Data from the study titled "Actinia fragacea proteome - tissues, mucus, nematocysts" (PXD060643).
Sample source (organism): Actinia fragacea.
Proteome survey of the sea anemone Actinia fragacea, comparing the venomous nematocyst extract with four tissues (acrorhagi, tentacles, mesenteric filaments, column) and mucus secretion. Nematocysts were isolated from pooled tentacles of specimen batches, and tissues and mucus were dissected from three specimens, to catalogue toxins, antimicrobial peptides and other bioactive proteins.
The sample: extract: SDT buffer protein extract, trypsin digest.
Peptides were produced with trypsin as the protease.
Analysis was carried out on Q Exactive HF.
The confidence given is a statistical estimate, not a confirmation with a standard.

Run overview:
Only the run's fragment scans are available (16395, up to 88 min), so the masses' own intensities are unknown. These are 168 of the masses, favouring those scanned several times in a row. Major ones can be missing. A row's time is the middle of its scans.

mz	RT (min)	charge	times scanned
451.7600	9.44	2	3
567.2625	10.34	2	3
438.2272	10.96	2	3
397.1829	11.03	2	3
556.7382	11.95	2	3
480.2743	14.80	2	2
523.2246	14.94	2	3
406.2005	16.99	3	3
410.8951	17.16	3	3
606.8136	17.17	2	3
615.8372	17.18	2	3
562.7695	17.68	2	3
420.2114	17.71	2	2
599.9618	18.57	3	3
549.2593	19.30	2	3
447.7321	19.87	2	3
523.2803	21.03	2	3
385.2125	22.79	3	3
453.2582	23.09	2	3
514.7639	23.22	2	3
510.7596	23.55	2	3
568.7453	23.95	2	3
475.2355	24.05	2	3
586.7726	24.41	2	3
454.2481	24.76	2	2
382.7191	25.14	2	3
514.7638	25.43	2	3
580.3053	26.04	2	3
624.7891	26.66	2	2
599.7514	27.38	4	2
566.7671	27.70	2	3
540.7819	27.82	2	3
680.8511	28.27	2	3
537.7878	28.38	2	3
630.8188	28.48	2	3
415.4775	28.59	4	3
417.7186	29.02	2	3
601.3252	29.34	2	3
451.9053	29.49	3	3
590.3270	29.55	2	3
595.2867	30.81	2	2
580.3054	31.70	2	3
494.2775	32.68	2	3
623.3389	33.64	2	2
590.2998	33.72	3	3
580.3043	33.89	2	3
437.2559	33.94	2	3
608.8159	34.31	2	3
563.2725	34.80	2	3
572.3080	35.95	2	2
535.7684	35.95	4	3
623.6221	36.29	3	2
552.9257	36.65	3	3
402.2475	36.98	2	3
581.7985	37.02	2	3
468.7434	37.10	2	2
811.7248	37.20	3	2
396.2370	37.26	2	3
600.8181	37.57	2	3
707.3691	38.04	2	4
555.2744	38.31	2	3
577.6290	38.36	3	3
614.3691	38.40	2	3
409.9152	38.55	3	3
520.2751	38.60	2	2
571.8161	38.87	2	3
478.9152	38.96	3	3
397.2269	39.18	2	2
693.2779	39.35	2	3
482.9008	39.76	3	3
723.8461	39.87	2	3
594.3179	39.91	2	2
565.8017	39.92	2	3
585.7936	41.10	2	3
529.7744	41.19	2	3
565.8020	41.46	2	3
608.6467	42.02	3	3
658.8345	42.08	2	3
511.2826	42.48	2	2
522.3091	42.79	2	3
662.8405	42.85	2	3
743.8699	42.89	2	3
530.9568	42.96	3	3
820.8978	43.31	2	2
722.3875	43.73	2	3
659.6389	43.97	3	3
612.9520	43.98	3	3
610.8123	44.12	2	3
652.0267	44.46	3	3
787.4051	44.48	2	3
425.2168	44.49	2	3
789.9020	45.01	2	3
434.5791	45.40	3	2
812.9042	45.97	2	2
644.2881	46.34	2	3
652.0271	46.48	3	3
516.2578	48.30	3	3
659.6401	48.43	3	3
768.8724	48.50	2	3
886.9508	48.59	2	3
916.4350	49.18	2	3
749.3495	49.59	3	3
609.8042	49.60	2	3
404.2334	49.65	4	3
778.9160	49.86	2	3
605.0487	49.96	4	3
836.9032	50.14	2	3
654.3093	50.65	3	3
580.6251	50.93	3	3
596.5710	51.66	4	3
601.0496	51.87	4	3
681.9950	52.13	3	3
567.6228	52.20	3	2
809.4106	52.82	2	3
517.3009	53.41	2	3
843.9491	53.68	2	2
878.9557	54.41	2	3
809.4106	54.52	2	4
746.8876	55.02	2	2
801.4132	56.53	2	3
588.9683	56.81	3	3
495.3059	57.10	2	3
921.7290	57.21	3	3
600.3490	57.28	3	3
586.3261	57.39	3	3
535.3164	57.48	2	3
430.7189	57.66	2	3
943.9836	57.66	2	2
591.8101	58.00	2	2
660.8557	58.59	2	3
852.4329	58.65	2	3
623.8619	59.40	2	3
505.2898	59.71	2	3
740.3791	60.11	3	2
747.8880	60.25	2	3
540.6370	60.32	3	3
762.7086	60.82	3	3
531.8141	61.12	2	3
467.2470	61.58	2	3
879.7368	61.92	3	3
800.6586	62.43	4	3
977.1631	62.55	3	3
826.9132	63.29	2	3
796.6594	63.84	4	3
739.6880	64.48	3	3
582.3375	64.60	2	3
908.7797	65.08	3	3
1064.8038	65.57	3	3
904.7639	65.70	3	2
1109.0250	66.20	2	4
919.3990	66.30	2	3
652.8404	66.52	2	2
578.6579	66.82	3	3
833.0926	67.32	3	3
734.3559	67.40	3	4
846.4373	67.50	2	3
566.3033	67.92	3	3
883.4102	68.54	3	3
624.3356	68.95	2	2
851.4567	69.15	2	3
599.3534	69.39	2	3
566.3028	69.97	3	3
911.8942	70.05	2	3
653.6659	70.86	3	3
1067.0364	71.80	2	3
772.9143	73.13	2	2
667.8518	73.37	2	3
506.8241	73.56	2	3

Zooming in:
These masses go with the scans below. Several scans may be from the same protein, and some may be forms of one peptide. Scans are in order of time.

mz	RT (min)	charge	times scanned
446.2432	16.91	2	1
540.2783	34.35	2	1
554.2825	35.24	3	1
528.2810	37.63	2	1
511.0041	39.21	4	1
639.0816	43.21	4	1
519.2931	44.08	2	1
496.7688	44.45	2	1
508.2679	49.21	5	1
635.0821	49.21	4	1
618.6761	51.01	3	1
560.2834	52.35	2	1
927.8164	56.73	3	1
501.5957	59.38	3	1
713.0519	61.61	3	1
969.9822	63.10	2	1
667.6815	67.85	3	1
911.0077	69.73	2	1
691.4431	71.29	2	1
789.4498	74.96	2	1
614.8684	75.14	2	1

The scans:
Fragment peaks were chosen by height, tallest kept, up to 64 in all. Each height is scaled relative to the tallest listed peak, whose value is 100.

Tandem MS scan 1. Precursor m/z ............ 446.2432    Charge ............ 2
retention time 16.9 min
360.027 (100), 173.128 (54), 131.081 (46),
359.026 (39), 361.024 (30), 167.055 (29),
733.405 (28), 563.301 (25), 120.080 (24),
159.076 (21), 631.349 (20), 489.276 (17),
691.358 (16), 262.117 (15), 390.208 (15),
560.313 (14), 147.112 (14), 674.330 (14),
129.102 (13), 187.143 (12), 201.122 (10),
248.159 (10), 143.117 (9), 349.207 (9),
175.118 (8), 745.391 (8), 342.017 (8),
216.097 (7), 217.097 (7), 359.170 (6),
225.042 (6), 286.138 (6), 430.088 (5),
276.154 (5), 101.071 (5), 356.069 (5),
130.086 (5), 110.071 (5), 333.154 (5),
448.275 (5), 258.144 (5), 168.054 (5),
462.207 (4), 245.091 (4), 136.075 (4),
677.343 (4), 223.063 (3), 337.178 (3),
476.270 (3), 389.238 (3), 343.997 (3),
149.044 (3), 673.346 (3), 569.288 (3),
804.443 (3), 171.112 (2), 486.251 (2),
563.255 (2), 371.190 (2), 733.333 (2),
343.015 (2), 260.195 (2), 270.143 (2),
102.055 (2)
Match: SLQSSIEK - 99%
Peaks accounted for: immonium Q at 101.071; immonium E at 102.055; y1-18 at 129.102; y1-17 at 130.086; y1 at 147.112; a2 at 173.128; b2 at 201.122; y2-18 at 258.144; y2 at 276.154; y6-18^2 at 337.178; y3 at 389.238; y4 at 476.270; y5 at 563.301; y6-18 at 673.346; y6-17 at 674.330; y6 at 691.358; y7 at 804.443

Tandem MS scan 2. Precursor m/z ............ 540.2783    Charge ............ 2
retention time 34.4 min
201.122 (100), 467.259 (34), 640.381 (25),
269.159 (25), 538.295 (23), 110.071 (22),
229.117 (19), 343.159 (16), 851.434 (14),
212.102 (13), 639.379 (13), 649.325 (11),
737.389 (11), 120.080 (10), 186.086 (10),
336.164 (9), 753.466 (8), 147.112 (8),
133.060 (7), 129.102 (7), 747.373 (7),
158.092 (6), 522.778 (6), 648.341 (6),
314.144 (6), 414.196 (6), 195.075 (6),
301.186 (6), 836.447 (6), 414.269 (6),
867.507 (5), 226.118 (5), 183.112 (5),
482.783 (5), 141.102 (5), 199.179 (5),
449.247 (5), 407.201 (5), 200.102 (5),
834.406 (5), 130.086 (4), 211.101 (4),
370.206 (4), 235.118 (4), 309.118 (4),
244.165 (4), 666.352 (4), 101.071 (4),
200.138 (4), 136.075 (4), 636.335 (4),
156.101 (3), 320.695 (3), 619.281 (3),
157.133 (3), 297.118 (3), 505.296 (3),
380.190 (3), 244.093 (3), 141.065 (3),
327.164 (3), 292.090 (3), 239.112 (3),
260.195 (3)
Match: DINAQAPTHL - 99%
Peaks accounted for: immonium Q at 101.071; immonium H at 110.071; internal NA-28 at 158.092; internal NA at 186.086; internal AQ at 200.102; a2 at 201.122; b2 at 229.117; internal TH at 239.112; y2 at 269.159; internal NAQ at 314.144; internal PTH at 336.164; b3 at 343.159; y3 at 370.206; internal APTH at 407.201; b4 at 414.196; y4-18 at 449.247; y4 at 467.259; y5 at 538.295; y6-18 at 648.341; y6-17 at 649.325; y6 at 666.352; y7 at 737.389; y8-17 at 834.406; y8 at 851.434

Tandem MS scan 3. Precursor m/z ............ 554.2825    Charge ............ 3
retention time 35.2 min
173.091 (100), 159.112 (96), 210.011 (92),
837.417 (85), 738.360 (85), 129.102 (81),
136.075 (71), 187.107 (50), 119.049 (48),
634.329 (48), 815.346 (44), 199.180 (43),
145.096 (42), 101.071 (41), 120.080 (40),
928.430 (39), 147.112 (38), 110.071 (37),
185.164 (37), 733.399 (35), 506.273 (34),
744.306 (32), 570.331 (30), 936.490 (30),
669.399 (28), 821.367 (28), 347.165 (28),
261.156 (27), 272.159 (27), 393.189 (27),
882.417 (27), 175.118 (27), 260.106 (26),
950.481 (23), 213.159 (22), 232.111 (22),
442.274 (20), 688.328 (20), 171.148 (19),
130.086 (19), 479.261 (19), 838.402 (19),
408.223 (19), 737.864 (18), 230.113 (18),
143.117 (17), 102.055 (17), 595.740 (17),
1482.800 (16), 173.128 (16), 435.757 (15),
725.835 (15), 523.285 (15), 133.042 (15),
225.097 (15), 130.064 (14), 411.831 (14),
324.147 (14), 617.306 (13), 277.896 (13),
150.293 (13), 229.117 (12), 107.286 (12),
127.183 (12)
Match: KQGEADDALVQIAM[+15.9949]R - 99%
Peaks accounted for: immonium Q at 101.071; immonium E at 102.055; b2-18^2 at 120.080; y1 at 175.118; y3 at 393.189; y4-64 at 442.274; y4 at 506.273; y5-64 at 570.331; y5-17 at 617.306; y5 at 634.329; y6-64 at 669.399; y6 at 733.399; b7 at 744.306; b8 at 815.346; b9 at 928.430

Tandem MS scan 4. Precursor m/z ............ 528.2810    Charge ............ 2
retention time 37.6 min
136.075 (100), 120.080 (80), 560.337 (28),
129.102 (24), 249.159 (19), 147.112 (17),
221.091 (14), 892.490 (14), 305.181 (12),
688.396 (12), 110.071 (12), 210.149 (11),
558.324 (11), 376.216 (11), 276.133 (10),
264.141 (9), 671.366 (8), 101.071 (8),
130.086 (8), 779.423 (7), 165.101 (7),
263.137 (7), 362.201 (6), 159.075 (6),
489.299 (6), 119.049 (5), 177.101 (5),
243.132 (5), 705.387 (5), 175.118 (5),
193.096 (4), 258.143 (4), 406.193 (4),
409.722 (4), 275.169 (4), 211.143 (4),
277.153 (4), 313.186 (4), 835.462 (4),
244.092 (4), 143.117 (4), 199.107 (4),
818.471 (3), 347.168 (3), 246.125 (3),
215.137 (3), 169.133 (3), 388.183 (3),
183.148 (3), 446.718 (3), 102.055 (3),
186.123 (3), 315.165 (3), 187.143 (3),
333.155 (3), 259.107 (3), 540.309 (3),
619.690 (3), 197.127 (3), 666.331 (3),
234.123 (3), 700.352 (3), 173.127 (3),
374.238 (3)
Match: YGFQALASAK - 99%
Peaks accounted for: immonium Q at 101.071; immonium F at 120.080; y1-18 at 129.102; y1-17 at 130.086; immonium Y at 136.075; y1 at 147.112; internal AS at 159.075; a2 at 193.096; b2 at 221.091; internal FQ at 276.133; y3 at 305.181; internal QAL at 313.186; internal GFQ at 333.155; internal FQA at 347.168; y4 at 376.216; y8-17^2 at 409.722; y5 at 489.299; y6 at 560.337; y7-17 at 671.366; y7 at 688.396; y8 at 835.462; y9 at 892.490

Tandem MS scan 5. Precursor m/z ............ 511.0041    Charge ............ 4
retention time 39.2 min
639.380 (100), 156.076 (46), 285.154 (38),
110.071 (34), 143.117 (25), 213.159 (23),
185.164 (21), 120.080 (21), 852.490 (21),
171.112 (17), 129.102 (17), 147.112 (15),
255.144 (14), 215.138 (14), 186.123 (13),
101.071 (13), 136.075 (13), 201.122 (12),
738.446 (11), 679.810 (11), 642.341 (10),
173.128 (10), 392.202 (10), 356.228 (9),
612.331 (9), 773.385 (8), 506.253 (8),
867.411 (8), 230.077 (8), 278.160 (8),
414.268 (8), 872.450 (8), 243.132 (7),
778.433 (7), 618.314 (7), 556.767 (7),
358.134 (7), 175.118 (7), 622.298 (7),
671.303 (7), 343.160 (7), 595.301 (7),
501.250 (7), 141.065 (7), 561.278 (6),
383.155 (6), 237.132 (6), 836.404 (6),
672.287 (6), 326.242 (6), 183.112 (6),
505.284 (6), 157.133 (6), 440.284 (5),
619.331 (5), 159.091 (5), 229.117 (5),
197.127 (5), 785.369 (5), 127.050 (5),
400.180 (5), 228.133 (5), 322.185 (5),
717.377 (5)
Match: IVINDGADGGQEVMHIHVH - 99%
Peaks accounted for: immonium Q at 101.071; immonium H at 110.071; y1 at 156.076; a2 at 185.164; b2 at 213.159; internal DGG at 230.077; y2-18 at 237.132; y2 at 255.144; b3 at 326.242; internal IND at 343.160; internal NDGA at 358.134; y3 at 392.202; internal INDG at 400.180; b4 at 440.284; y8^2 at 501.250; y4 at 505.284; y9-17^2 at 556.767; b6-17 at 595.301; b6 at 612.331; y11^2 at 622.298; y5 at 642.341; y12-17^2 at 671.303; y12^2 at 679.810; y6 at 773.385; y7 at 872.450

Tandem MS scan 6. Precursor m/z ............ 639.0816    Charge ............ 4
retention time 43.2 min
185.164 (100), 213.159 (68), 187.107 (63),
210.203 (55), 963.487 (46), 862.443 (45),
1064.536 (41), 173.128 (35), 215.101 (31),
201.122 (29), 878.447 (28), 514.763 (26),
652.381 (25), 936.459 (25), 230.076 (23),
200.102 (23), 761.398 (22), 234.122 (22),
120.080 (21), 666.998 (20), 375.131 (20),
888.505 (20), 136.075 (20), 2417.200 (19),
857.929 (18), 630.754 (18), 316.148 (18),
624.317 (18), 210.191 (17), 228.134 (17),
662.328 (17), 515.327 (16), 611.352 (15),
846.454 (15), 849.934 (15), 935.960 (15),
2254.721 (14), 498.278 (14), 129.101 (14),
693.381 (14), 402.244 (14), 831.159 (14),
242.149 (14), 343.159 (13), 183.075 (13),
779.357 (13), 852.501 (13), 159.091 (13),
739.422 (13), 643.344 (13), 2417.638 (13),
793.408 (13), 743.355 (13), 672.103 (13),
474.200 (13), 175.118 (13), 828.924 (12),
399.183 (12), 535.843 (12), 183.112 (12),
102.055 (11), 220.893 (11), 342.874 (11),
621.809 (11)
Compared with scan 5, this peptide measures about 512.31 Da heavier. Recurring here: that scan's b2. Moved by the same mass, divided by the ion's charge: scan 5's y11^2 to 878.447 (y16^2 here), y12^2 to 935.960 (y17^2 here).
Match: IVINDGADGGQEVM[+15.9949]HIHVHLLGGR - 99%
Peaks accounted for: immonium E at 102.055; y1 at 175.118; a2 at 185.164; b2 at 213.159; internal LGG at 228.134; internal DGG at 230.076; internal IND at 343.159; y4 at 402.244; y5 at 515.327; y11-64^2 at 611.352; y17^3 at 624.317; y11^2 at 643.344; y6 at 652.381; y19^3 at 666.998; y21^3 at 743.355; y16-64^2 at 846.454; y15^2 at 849.934; y16^2 at 878.447; y8 at 888.505; y17^2 at 935.960; y17^2 M+1 at 936.459

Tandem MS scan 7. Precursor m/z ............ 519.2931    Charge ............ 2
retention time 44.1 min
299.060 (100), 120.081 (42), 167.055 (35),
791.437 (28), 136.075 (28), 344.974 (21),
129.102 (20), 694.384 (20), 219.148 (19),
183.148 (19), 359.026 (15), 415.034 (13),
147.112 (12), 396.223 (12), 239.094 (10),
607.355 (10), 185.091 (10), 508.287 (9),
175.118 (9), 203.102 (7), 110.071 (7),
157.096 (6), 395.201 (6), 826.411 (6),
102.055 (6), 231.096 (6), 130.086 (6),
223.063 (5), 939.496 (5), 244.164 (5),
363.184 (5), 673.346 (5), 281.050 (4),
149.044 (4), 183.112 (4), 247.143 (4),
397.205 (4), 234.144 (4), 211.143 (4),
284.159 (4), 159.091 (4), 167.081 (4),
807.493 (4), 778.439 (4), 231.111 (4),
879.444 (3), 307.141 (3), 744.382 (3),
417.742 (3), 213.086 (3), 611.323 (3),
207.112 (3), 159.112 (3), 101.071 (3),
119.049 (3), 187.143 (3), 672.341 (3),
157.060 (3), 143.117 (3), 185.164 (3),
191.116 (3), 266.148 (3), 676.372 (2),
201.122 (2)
Match: FVPSVIGYR - 99%
Peaks accounted for: immonium F at 120.081; immonium Y at 136.075; y1 at 175.118; a2 at 219.148; b2 at 247.143; internal VPS-18 at 266.148; internal VPS at 284.159; y3 at 395.201; y7^2 at 396.223; y4 at 508.287; y5 at 607.355; y6-18 at 676.372; y6 at 694.384; y7 at 791.437

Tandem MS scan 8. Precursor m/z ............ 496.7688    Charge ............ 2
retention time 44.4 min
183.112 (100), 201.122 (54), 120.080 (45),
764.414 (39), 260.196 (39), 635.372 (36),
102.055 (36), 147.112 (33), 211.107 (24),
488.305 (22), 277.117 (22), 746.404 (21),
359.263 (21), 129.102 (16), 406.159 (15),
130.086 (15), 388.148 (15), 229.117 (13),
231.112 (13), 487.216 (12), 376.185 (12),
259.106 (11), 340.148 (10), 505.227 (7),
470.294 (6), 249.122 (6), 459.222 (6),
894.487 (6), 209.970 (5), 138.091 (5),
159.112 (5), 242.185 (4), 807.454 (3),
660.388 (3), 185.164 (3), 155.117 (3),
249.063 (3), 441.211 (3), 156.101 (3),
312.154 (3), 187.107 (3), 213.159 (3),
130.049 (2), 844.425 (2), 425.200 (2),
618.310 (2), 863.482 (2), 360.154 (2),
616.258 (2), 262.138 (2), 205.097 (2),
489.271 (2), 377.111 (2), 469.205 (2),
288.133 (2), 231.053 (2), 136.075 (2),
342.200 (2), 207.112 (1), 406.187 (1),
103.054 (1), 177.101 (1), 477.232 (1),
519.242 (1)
Match: EVEFEVLK - 99%
Peaks accounted for: a1 at 102.055; immonium F at 120.080; y1-18 at 129.102; y1-17 at 130.086; y1 at 147.112; internal VL-28 at 185.164; a2 at 201.122; b2-18 at 211.107; internal VL at 213.159; b2 at 229.117; y2-18 at 242.185; internal EF-28 at 249.122; internal EF-18 at 259.106; y2 at 260.196; internal EF at 277.117; b3-18 at 340.148; internal EVL at 342.200; y3 at 359.263; internal VEF at 376.185; internal EFE-18 at 388.148; internal EFE at 406.159; y4-18 at 470.294; a4 at 477.232; b4-18 at 487.216; y4 at 488.305; internal FEVL at 489.271; b4 at 505.227; b5-18 at 616.258; y5 at 635.372; y6-18 at 746.404; y6 at 764.414; y7 at 863.482

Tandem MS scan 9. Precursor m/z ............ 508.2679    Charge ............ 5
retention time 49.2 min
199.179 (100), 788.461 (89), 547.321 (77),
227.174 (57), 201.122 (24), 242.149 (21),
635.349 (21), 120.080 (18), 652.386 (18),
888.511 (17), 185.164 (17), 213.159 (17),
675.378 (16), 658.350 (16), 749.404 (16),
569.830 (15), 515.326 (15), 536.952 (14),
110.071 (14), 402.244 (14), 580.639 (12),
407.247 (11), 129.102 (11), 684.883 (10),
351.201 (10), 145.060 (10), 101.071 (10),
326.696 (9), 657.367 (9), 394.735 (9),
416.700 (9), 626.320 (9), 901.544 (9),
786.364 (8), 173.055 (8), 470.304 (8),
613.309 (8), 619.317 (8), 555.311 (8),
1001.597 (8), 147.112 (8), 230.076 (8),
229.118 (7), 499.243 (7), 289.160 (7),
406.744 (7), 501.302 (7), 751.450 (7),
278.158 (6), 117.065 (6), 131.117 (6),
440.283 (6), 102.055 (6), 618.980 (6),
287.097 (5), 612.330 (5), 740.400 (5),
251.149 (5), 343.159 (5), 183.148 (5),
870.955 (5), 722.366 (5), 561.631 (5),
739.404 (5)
Against scan 6, this peptide measures about 15.99 Da lighter. Recurring here: scan 6's b2, y4, y5, y6 and y8. Moved by the same mass, divided by the ion's charge: that scan's y11^2 to 635.349, y17^3 to 618.980.
Match: IVINDGADGGQEVMHIHVHLLGGR - 99%
Peaks accounted for: immonium Q at 101.071; immonium E at 102.055; immonium H at 110.071; a2 at 185.164; b2 at 213.159; internal DGG at 230.076; internal NDG at 287.097; y3 at 289.160; y6^2 at 326.696; internal IND at 343.159; y4 at 402.244; b4 at 440.283; y9^2 at 501.302; y5 at 515.326; b5 at 555.311; y15^3 at 561.631; y10^2 at 569.830; y16^3 at 580.639; b6 at 612.330; y17^3 at 618.980; y17^3 M+1 at 619.317; y11^2 at 635.349; y6 at 652.386; y12^2 at 684.883; y13-18^2 at 740.400; y13^2 at 749.404; y7 at 751.450; y8 at 888.511; y9 at 1001.597

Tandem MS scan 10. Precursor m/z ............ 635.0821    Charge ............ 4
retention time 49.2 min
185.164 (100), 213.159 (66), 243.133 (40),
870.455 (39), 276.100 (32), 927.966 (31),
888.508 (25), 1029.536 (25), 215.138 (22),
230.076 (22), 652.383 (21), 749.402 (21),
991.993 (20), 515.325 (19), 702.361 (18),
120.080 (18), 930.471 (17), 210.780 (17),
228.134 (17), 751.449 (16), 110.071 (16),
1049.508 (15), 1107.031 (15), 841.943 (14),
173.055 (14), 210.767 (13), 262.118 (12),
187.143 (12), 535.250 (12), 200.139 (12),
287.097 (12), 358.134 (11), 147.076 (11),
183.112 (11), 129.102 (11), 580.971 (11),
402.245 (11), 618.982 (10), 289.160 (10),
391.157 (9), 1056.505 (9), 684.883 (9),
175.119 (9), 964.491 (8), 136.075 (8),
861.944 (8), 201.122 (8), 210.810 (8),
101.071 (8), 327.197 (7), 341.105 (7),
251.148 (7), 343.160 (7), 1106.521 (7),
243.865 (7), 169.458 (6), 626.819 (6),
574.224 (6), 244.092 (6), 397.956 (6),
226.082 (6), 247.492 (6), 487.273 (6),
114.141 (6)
The same neutral mass as scan 9, in a different charge state and at about the same time. Shared peaks include that scan's y4, y5, y6, y7, y8, y12^2, y13^2 and y17^3.
Match: IVINDGADGGQEVMHIHVHLLGGR - 99%
Peaks accounted for: immonium Q at 101.071; immonium H at 110.071; internal DG at 173.055; y1 at 175.119; a2 at 185.164; internal IN-28 at 200.139; b2 at 213.159; internal IN at 228.134; internal ND at 230.076; internal DGA at 244.092; internal HI at 251.148; internal NDG at 287.097; y3 at 289.160; internal IND at 343.160; internal NDGA at 358.134; y4 at 402.245; internal HIHV at 487.273; y5 at 515.325; y17^3 at 618.982; y6 at 652.383; y12^2 at 684.883; y13^2 at 749.402; y7 at 751.449; y15^2 at 841.943; y16-17^2 at 861.944; y16^2 at 870.455; y8 at 888.508; y17^2 at 927.966; y19^2 at 991.993; y20^2 at 1049.508; y21^2 at 1106.521; y21^2 M+1 at 1107.031

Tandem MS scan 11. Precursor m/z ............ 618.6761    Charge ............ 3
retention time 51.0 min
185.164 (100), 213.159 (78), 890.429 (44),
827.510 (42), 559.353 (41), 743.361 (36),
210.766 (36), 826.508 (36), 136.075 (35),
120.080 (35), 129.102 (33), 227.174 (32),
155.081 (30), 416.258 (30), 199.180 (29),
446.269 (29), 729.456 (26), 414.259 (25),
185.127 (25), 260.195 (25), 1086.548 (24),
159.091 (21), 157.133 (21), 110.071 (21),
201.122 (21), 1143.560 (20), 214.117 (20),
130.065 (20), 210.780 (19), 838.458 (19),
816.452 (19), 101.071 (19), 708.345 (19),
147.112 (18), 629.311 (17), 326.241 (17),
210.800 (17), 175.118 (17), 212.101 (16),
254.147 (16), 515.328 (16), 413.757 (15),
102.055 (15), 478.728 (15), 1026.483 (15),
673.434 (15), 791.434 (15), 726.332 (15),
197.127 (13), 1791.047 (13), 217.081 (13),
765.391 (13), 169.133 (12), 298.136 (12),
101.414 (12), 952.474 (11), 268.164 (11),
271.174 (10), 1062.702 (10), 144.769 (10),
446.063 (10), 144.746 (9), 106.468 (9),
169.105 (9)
Match: VIILSANGPVFSSGHDLK - 99%
Peaks accounted for: immonium H at 110.071; immonium F at 120.080; y1-18 at 129.102; y1 at 147.112; a2 at 185.164; b2 at 213.159; internal GPV at 254.147; y2 at 260.195; b3 at 326.241; y12^2 at 629.311; y14^2 at 708.345; y7-17 at 726.332; y7 at 743.361; y8 at 890.429; y10 at 1086.548; y11 at 1143.560

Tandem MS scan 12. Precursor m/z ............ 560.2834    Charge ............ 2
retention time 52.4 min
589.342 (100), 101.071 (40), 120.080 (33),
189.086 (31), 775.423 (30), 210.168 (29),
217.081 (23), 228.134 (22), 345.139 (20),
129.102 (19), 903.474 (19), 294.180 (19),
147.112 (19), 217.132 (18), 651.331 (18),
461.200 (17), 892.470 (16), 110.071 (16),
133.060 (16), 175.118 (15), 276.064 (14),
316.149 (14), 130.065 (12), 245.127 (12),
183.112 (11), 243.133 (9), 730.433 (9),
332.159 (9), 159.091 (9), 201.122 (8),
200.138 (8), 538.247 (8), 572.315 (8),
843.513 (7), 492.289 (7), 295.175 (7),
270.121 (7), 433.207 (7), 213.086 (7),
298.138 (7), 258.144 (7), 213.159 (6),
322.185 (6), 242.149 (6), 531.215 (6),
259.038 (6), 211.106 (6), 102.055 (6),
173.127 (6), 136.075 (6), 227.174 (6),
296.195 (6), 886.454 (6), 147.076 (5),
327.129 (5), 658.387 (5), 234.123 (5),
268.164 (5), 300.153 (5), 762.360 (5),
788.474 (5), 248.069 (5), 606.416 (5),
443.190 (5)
Match: SEQWPGIFR - 99%
Peaks accounted for: immonium Q at 101.071; immonium E at 102.055; immonium F at 120.080; immonium W at 159.091; y1 at 175.118; a2 at 189.086; b2 at 217.081; internal PGI at 268.164; y5^2 at 295.175; y2 at 322.185; b3-18 at 327.129; b3 at 345.139; y4 at 492.289; b4 at 531.215; y5-17 at 572.315; y5 at 589.342; y6 at 775.423; y7-17 at 886.454; y7 at 903.474

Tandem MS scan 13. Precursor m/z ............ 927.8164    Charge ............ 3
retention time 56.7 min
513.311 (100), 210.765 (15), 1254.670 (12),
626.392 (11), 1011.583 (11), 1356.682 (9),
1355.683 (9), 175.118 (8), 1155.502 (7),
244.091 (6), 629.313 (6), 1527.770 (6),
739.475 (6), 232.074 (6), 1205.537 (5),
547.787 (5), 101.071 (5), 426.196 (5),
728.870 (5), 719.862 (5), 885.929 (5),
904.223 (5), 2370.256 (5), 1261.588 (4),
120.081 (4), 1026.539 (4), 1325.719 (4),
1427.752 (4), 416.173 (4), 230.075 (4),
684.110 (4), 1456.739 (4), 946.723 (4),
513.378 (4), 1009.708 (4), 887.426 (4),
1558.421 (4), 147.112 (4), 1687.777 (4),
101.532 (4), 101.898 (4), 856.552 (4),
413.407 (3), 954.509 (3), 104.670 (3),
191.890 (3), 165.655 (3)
Match: AC[+57.0215]GVTRPVIAC[+57.0215]AVTANEGSQLIPQIR - 90%
Peaks accounted for: immonium Q at 101.071; y1 at 175.118; b2 at 232.074; internal NE at 244.091; internal TANE at 416.173; y4 at 513.311; y5 at 626.392; b14-18^2 at 719.862; b14^2 at 728.870; y6 at 739.475; b17^2 at 885.929; b9 at 954.509; y9 at 1011.583; y11 at 1254.670; y12 at 1325.719; b13 at 1355.683; b13 M+1 at 1356.682; b14 at 1456.739; b15 at 1527.770

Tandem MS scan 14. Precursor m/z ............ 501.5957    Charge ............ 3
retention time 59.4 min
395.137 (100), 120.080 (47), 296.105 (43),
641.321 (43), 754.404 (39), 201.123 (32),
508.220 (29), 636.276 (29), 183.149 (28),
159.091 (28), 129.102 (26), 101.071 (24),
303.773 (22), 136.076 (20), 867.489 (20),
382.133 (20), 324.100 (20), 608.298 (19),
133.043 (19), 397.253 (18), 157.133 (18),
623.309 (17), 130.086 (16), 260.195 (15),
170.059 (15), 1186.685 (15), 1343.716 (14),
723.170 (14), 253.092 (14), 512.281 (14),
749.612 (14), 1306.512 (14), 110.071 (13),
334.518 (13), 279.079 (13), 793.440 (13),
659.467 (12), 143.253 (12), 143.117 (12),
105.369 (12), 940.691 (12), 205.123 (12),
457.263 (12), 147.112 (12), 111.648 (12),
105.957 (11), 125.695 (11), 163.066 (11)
Match: C[+57.0215]YALQILEDHLK - 99%
Peaks accounted for: immonium Q at 101.071; immonium H at 110.071; y1-18 at 129.102; y1-17 at 130.086; a1 at 133.043; immonium Y at 136.076; y1 at 147.112; internal DH at 253.092; y2 at 260.195; a2 at 296.105; b2 at 324.100; internal EDH at 382.133; b3 at 395.137; y3 at 397.253; b4 at 508.220; y4 at 512.281; y5-18 at 623.309; b5 at 636.276; y5 at 641.321; y6 at 754.404; y7 at 867.489

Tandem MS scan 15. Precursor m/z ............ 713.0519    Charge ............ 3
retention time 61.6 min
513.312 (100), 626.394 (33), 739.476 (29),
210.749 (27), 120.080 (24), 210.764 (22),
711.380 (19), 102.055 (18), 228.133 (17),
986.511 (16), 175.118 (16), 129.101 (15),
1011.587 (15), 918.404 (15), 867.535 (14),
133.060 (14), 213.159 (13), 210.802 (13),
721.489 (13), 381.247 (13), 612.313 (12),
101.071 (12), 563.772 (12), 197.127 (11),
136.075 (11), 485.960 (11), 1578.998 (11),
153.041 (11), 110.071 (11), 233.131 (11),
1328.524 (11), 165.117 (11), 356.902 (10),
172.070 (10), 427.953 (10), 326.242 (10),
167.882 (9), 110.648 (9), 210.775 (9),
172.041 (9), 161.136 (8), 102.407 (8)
Relative to scan 13, this peptide measures about 644.29 Da lighter. Shared peaks include that scan's y1, y4, y5, y6 and y9. Moved by the same mass: that scan's b13 to 711.380 (b7 here).
Match: PVIAC[+57.0215]AVTANEGSQLIPQIR - 99%
Peaks accounted for: immonium Q at 101.071; immonium E at 102.055; y1 at 175.118; b2 at 197.127; b4 at 381.247; y4 at 513.312; b6 at 612.313; y5 at 626.394; b7 at 711.380; y6 at 739.476; y7 at 867.535; y9 at 1011.587

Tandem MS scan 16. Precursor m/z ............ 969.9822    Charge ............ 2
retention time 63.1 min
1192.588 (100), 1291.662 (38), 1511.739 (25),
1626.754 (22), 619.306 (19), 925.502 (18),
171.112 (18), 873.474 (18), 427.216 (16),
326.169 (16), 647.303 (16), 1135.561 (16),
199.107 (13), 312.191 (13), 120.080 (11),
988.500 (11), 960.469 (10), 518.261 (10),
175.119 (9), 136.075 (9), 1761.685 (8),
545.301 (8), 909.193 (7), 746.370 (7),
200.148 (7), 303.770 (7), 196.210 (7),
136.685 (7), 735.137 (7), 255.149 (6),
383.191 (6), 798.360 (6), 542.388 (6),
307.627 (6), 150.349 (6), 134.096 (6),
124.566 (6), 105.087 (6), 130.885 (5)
Match: TPLDGYVGFDTVQEQIR isolated at M+1 - 99%
Peaks accounted for: immonium F at 120.080; immonium Y at 136.075; a2 at 171.112; y1 at 175.119; b2 at 199.107; b3 at 312.191; internal PLD at 326.169; internal PLDG at 383.191; b4 at 427.216; y4 at 545.301; a6 at 619.306; b6 at 647.303; b7 at 746.370; y7 at 873.474; precursor-18^2 at 960.469; y8 at 988.500; y9 at 1135.561; y10 at 1192.588; y11 at 1291.662; y13 at 1511.739; y14 at 1626.754

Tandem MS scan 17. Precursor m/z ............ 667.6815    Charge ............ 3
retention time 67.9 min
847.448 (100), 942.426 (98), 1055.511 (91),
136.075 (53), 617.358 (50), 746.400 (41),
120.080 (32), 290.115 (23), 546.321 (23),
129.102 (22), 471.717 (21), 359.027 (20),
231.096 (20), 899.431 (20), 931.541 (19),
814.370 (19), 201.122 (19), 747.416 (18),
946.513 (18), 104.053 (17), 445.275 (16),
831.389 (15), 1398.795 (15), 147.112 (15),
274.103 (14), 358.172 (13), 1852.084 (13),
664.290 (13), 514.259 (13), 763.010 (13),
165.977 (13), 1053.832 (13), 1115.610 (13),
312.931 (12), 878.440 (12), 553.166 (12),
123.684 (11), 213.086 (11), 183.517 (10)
Match: YGIDHIDQLVTEATANIK - 99%
Peaks accounted for: y1-18 at 129.102; immonium Y at 136.075; y1 at 147.112; internal VT at 201.122; internal TE-18 at 213.086; internal TE at 231.096; internal ATAN at 358.172; y4 at 445.275; b8^2 at 471.717; y5 at 546.321; y6 at 617.358; y7 at 746.400; b7 at 814.370; y8 at 847.448; b8 at 942.426; y9 at 946.513; b9 at 1055.511

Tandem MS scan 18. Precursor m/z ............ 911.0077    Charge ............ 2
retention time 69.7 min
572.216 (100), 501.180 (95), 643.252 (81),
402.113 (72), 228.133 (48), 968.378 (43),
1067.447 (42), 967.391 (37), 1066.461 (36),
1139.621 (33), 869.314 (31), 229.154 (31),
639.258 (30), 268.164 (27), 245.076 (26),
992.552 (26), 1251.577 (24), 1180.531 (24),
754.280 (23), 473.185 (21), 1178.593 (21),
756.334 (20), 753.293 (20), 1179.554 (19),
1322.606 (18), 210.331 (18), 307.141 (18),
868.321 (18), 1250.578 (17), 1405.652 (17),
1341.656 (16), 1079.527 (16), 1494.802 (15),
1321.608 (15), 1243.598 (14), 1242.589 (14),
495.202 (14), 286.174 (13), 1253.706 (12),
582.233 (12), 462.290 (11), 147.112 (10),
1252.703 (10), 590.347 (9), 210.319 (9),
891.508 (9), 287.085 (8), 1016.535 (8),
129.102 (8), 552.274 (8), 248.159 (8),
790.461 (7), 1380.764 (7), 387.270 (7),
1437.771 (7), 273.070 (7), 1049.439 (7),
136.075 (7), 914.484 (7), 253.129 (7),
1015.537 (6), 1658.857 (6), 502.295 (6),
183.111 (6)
Match: LNVGGQIFTTSLQTLTK - 50%; LNVGGQLFTTSLQTLTK - 50%
These differ only by I and L, which have the same mass.
Peaks accounted for under the best match: y1-18 at 129.102; y1 at 147.112; b2 at 228.133; y2 at 248.159; y4 at 462.290; b6-17 at 552.274; y5 at 590.347; y7 at 790.461; y8 at 891.508; y9 at 992.552; y10 at 1139.621; y11 at 1252.703; y11 M+1 at 1253.706; y12 at 1380.764; y13 at 1437.771; y14 at 1494.802

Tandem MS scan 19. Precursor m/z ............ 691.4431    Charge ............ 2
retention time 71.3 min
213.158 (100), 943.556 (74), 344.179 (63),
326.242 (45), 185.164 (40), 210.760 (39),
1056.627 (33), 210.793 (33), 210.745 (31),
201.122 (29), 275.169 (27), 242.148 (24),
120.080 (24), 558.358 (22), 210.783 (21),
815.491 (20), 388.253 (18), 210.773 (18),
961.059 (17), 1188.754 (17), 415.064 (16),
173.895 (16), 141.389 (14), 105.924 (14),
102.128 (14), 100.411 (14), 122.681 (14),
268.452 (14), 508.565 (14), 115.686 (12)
Match: VLILGAGLSGIIAGK - 99%
Peaks accounted for: a2 at 185.164; internal LS at 201.122; b2 at 213.158; internal LGA at 242.148; y3 at 275.169; b3 at 326.242; y4 at 388.253; y6 at 558.358; y9 at 815.491; y11 at 943.556; y12 at 1056.627

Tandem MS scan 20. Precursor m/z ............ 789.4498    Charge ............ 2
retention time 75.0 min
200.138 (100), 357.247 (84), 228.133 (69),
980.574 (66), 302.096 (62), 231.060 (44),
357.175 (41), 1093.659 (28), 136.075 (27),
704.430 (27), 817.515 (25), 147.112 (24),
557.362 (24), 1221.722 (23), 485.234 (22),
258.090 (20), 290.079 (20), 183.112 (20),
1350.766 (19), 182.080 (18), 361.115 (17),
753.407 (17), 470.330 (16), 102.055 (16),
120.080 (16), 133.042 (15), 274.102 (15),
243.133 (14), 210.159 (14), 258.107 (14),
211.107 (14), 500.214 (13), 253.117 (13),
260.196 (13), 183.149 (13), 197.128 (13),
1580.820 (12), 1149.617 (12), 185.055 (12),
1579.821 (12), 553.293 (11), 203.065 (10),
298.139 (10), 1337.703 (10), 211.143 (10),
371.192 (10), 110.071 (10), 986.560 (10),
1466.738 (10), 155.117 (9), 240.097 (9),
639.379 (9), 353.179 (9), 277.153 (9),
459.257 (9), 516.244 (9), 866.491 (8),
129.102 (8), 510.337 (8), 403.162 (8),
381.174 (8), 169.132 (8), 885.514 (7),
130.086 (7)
Match: NLEQIYLFSLPIK - 99%
Peaks accounted for: immonium E at 102.055; immonium F at 120.080; y1-18 at 129.102; y1-17 at 130.086; immonium Y at 136.075; y1 at 147.112; internal LP-28 at 183.149; a2 at 200.138; b2-17 at 211.107; internal LP at 211.143; b2 at 228.133; internal EQ-18 at 240.097; internal LE at 243.133; internal EQ at 258.107; y2 at 260.196; internal IY at 277.153; internal LEQ-18 at 353.179; b3 at 357.175; y3 at 357.247; internal LEQ at 371.192; y4 at 470.330; b4 at 485.234; y5 at 557.362; y6 at 704.430; y7 at 817.515; y8 at 980.574; y9 at 1093.659; y10 at 1221.722; y11 at 1350.766

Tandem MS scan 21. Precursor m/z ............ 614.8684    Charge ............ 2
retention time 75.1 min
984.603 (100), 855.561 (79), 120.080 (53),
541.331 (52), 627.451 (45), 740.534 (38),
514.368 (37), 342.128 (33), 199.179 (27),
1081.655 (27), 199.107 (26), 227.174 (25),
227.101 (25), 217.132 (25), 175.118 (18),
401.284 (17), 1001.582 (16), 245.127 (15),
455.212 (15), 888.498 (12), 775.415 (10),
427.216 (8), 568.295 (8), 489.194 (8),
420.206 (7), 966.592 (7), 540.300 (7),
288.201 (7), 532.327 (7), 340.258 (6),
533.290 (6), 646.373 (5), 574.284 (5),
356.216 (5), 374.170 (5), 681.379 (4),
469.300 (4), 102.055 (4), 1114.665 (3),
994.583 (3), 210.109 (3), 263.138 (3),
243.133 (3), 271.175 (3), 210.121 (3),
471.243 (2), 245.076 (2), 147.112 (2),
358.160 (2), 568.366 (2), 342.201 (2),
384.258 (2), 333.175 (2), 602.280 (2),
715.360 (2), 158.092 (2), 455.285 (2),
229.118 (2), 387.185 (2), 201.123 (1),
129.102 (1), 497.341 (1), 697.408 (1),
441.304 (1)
Match: FPEDLLLIIR - 99%
Peaks accounted for: immonium E at 102.055; immonium F at 120.080; y1-17 at 158.092; y1 at 175.118; internal PE-28 at 199.107; internal LL-28 at 199.179; internal DL-28 at 201.123; a2 at 217.132; internal PE at 227.101; internal LL at 227.174; internal DL at 229.118; internal ED at 245.076; b2 at 245.127; y2-17 at 271.175; y2 at 288.201; internal LLL at 340.258; internal PED at 342.128; internal DLL at 342.201; internal EDL at 358.160; b3 at 374.170; y3-17 at 384.258; y3 at 401.284; internal PEDL at 455.212; internal DLLL at 455.285; internal EDLL at 471.243; b4 at 489.194; y4-17 at 497.341; y4 at 514.368; y9-18^2 at 532.327; y9^2 at 541.331; internal PEDLL at 568.295; a5 at 574.284; b5 at 602.280; y5 at 627.451; internal PEDLLL at 681.379; b6 at 715.360; y6 at 740.534; y7 at 855.561; y8-18 at 966.592; y8 at 984.603; y9 at 1081.655

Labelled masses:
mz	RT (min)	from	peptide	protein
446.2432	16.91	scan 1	SLQSSIEK	NHP2-like protein 1 (A0A6P8IUJ9)
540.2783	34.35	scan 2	DINAQAPTHL	Histidine triad nucleotide-binding protein 1-like (A0A6P8IH83)
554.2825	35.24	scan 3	KQGEADDALVQIAM[+15.9949]R	40S ribosomal protein S21 (A0A6P8HPF4)
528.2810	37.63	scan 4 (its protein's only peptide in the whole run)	YGFQALASAK	ATP synthase subunit g, mitochondrial-like (A0A6P8I0D5) (rests on one peptide)
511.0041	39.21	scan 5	IVINDGADGGQEVMHIHVH	Histidine triad nucleotide-binding protein 1-like (A0A6P8IH83)
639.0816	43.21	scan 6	IVINDGADGGQEVM[+15.9949]HIHVHLLGGR	Histidine triad nucleotide-binding protein 1-like (A0A6P8IH83)
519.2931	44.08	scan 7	FVPSVIGYR	Uncharacterized protein LOC116295159 (A0A6P8HTM5)
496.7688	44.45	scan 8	EVEFEVLK	Uncharacterized protein LOC116295159 (A0A6P8HTM5)
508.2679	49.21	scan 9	IVINDGADGGQEVMHIHVHLLGGR	Histidine triad nucleotide-binding protein 1-like (A0A6P8IH83)
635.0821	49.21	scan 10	IVINDGADGGQEVMHIHVHLLGGR	Histidine triad nucleotide-binding protein 1-like (A0A6P8IH83)
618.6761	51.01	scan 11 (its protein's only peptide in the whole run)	VIILSANGPVFSSGHDLK	Enoyl-CoA hydratase domain-containing protein 3, mitochondrial (A0A6P8H669) (rests on one peptide)
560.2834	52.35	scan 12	SEQWPGIFR	Protein-L-isoaspartate O-methyltransferase (A0A6P8HNT2)
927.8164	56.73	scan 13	AC[+57.0215]GVTRPVIAC[+57.0215]AVTANEGSQLIPQIR	NHP2-like protein 1 (A0A6P8IUJ9)
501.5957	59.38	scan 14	C[+57.0215]YALQILEDHLK	Protein-L-isoaspartate O-methyltransferase (A0A6P8HNT2)
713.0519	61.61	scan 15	PVIAC[+57.0215]AVTANEGSQLIPQIR	NHP2-like protein 1 (A0A6P8IUJ9)
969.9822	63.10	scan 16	TPLDGYVGFDTVQEQIR isolated at M+1	Neuronal-specific septin-3-like isoform X1 (A0A6P8IKI7)
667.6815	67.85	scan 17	YGIDHIDQLVTEATANIK	Protein-L-isoaspartate O-methyltransferase (A0A6P8HNT2)
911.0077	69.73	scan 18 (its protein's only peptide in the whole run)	LNVGGQIFTTSLQTLTK (I or L uncertain)	Uncharacterized protein LOC116288713 (A0A6P8H7G0) (rests on one peptide)
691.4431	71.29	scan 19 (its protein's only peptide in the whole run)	VLILGAGLSGIIAGK	Polyamine oxidase 1-like (A0A6P8J3L1) (rests on one peptide)
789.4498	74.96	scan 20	NLEQIYLFSLPIK	Small ribosomal subunit protein uS5 (A0A6P8HCJ6)
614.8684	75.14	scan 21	FPEDLLLIIR	Uncharacterized protein LOC116300761 (A0A6P8IFS6)

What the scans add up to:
- Scans 1, 13 and 15: 3 peptides of NHP2-like protein 1 (LOC116304264, A0A6P8IUJ9, Actinia tenebrosa). These scans cover residues 92-125 of its 128 residues.
- Scans 2, 5, 6, 9 and 10: 3 peptides of Histidine triad nucleotide-binding protein 1-like (LOC116301312, A0A6P8IH83, Actinia tenebrosa). These scans cover residues 32-41 and 85-108 of its 115 residues.
- Scans 7 and 8: 2 peptides of Uncharacterized protein LOC116295159 (LOC116295159, A0A6P8HTM5, Actinia tenebrosa). These scans cover residues 408-416 and 421-428 of its 445 residues.
- Scans 12, 14 and 17: 3 peptides of Protein-L-isoaspartate O-methyltransferase (LOC116293416, A0A6P8HNT2, Actinia tenebrosa). These scans cover residues 83-94, 124-141 and 237-245 of its 246 residues.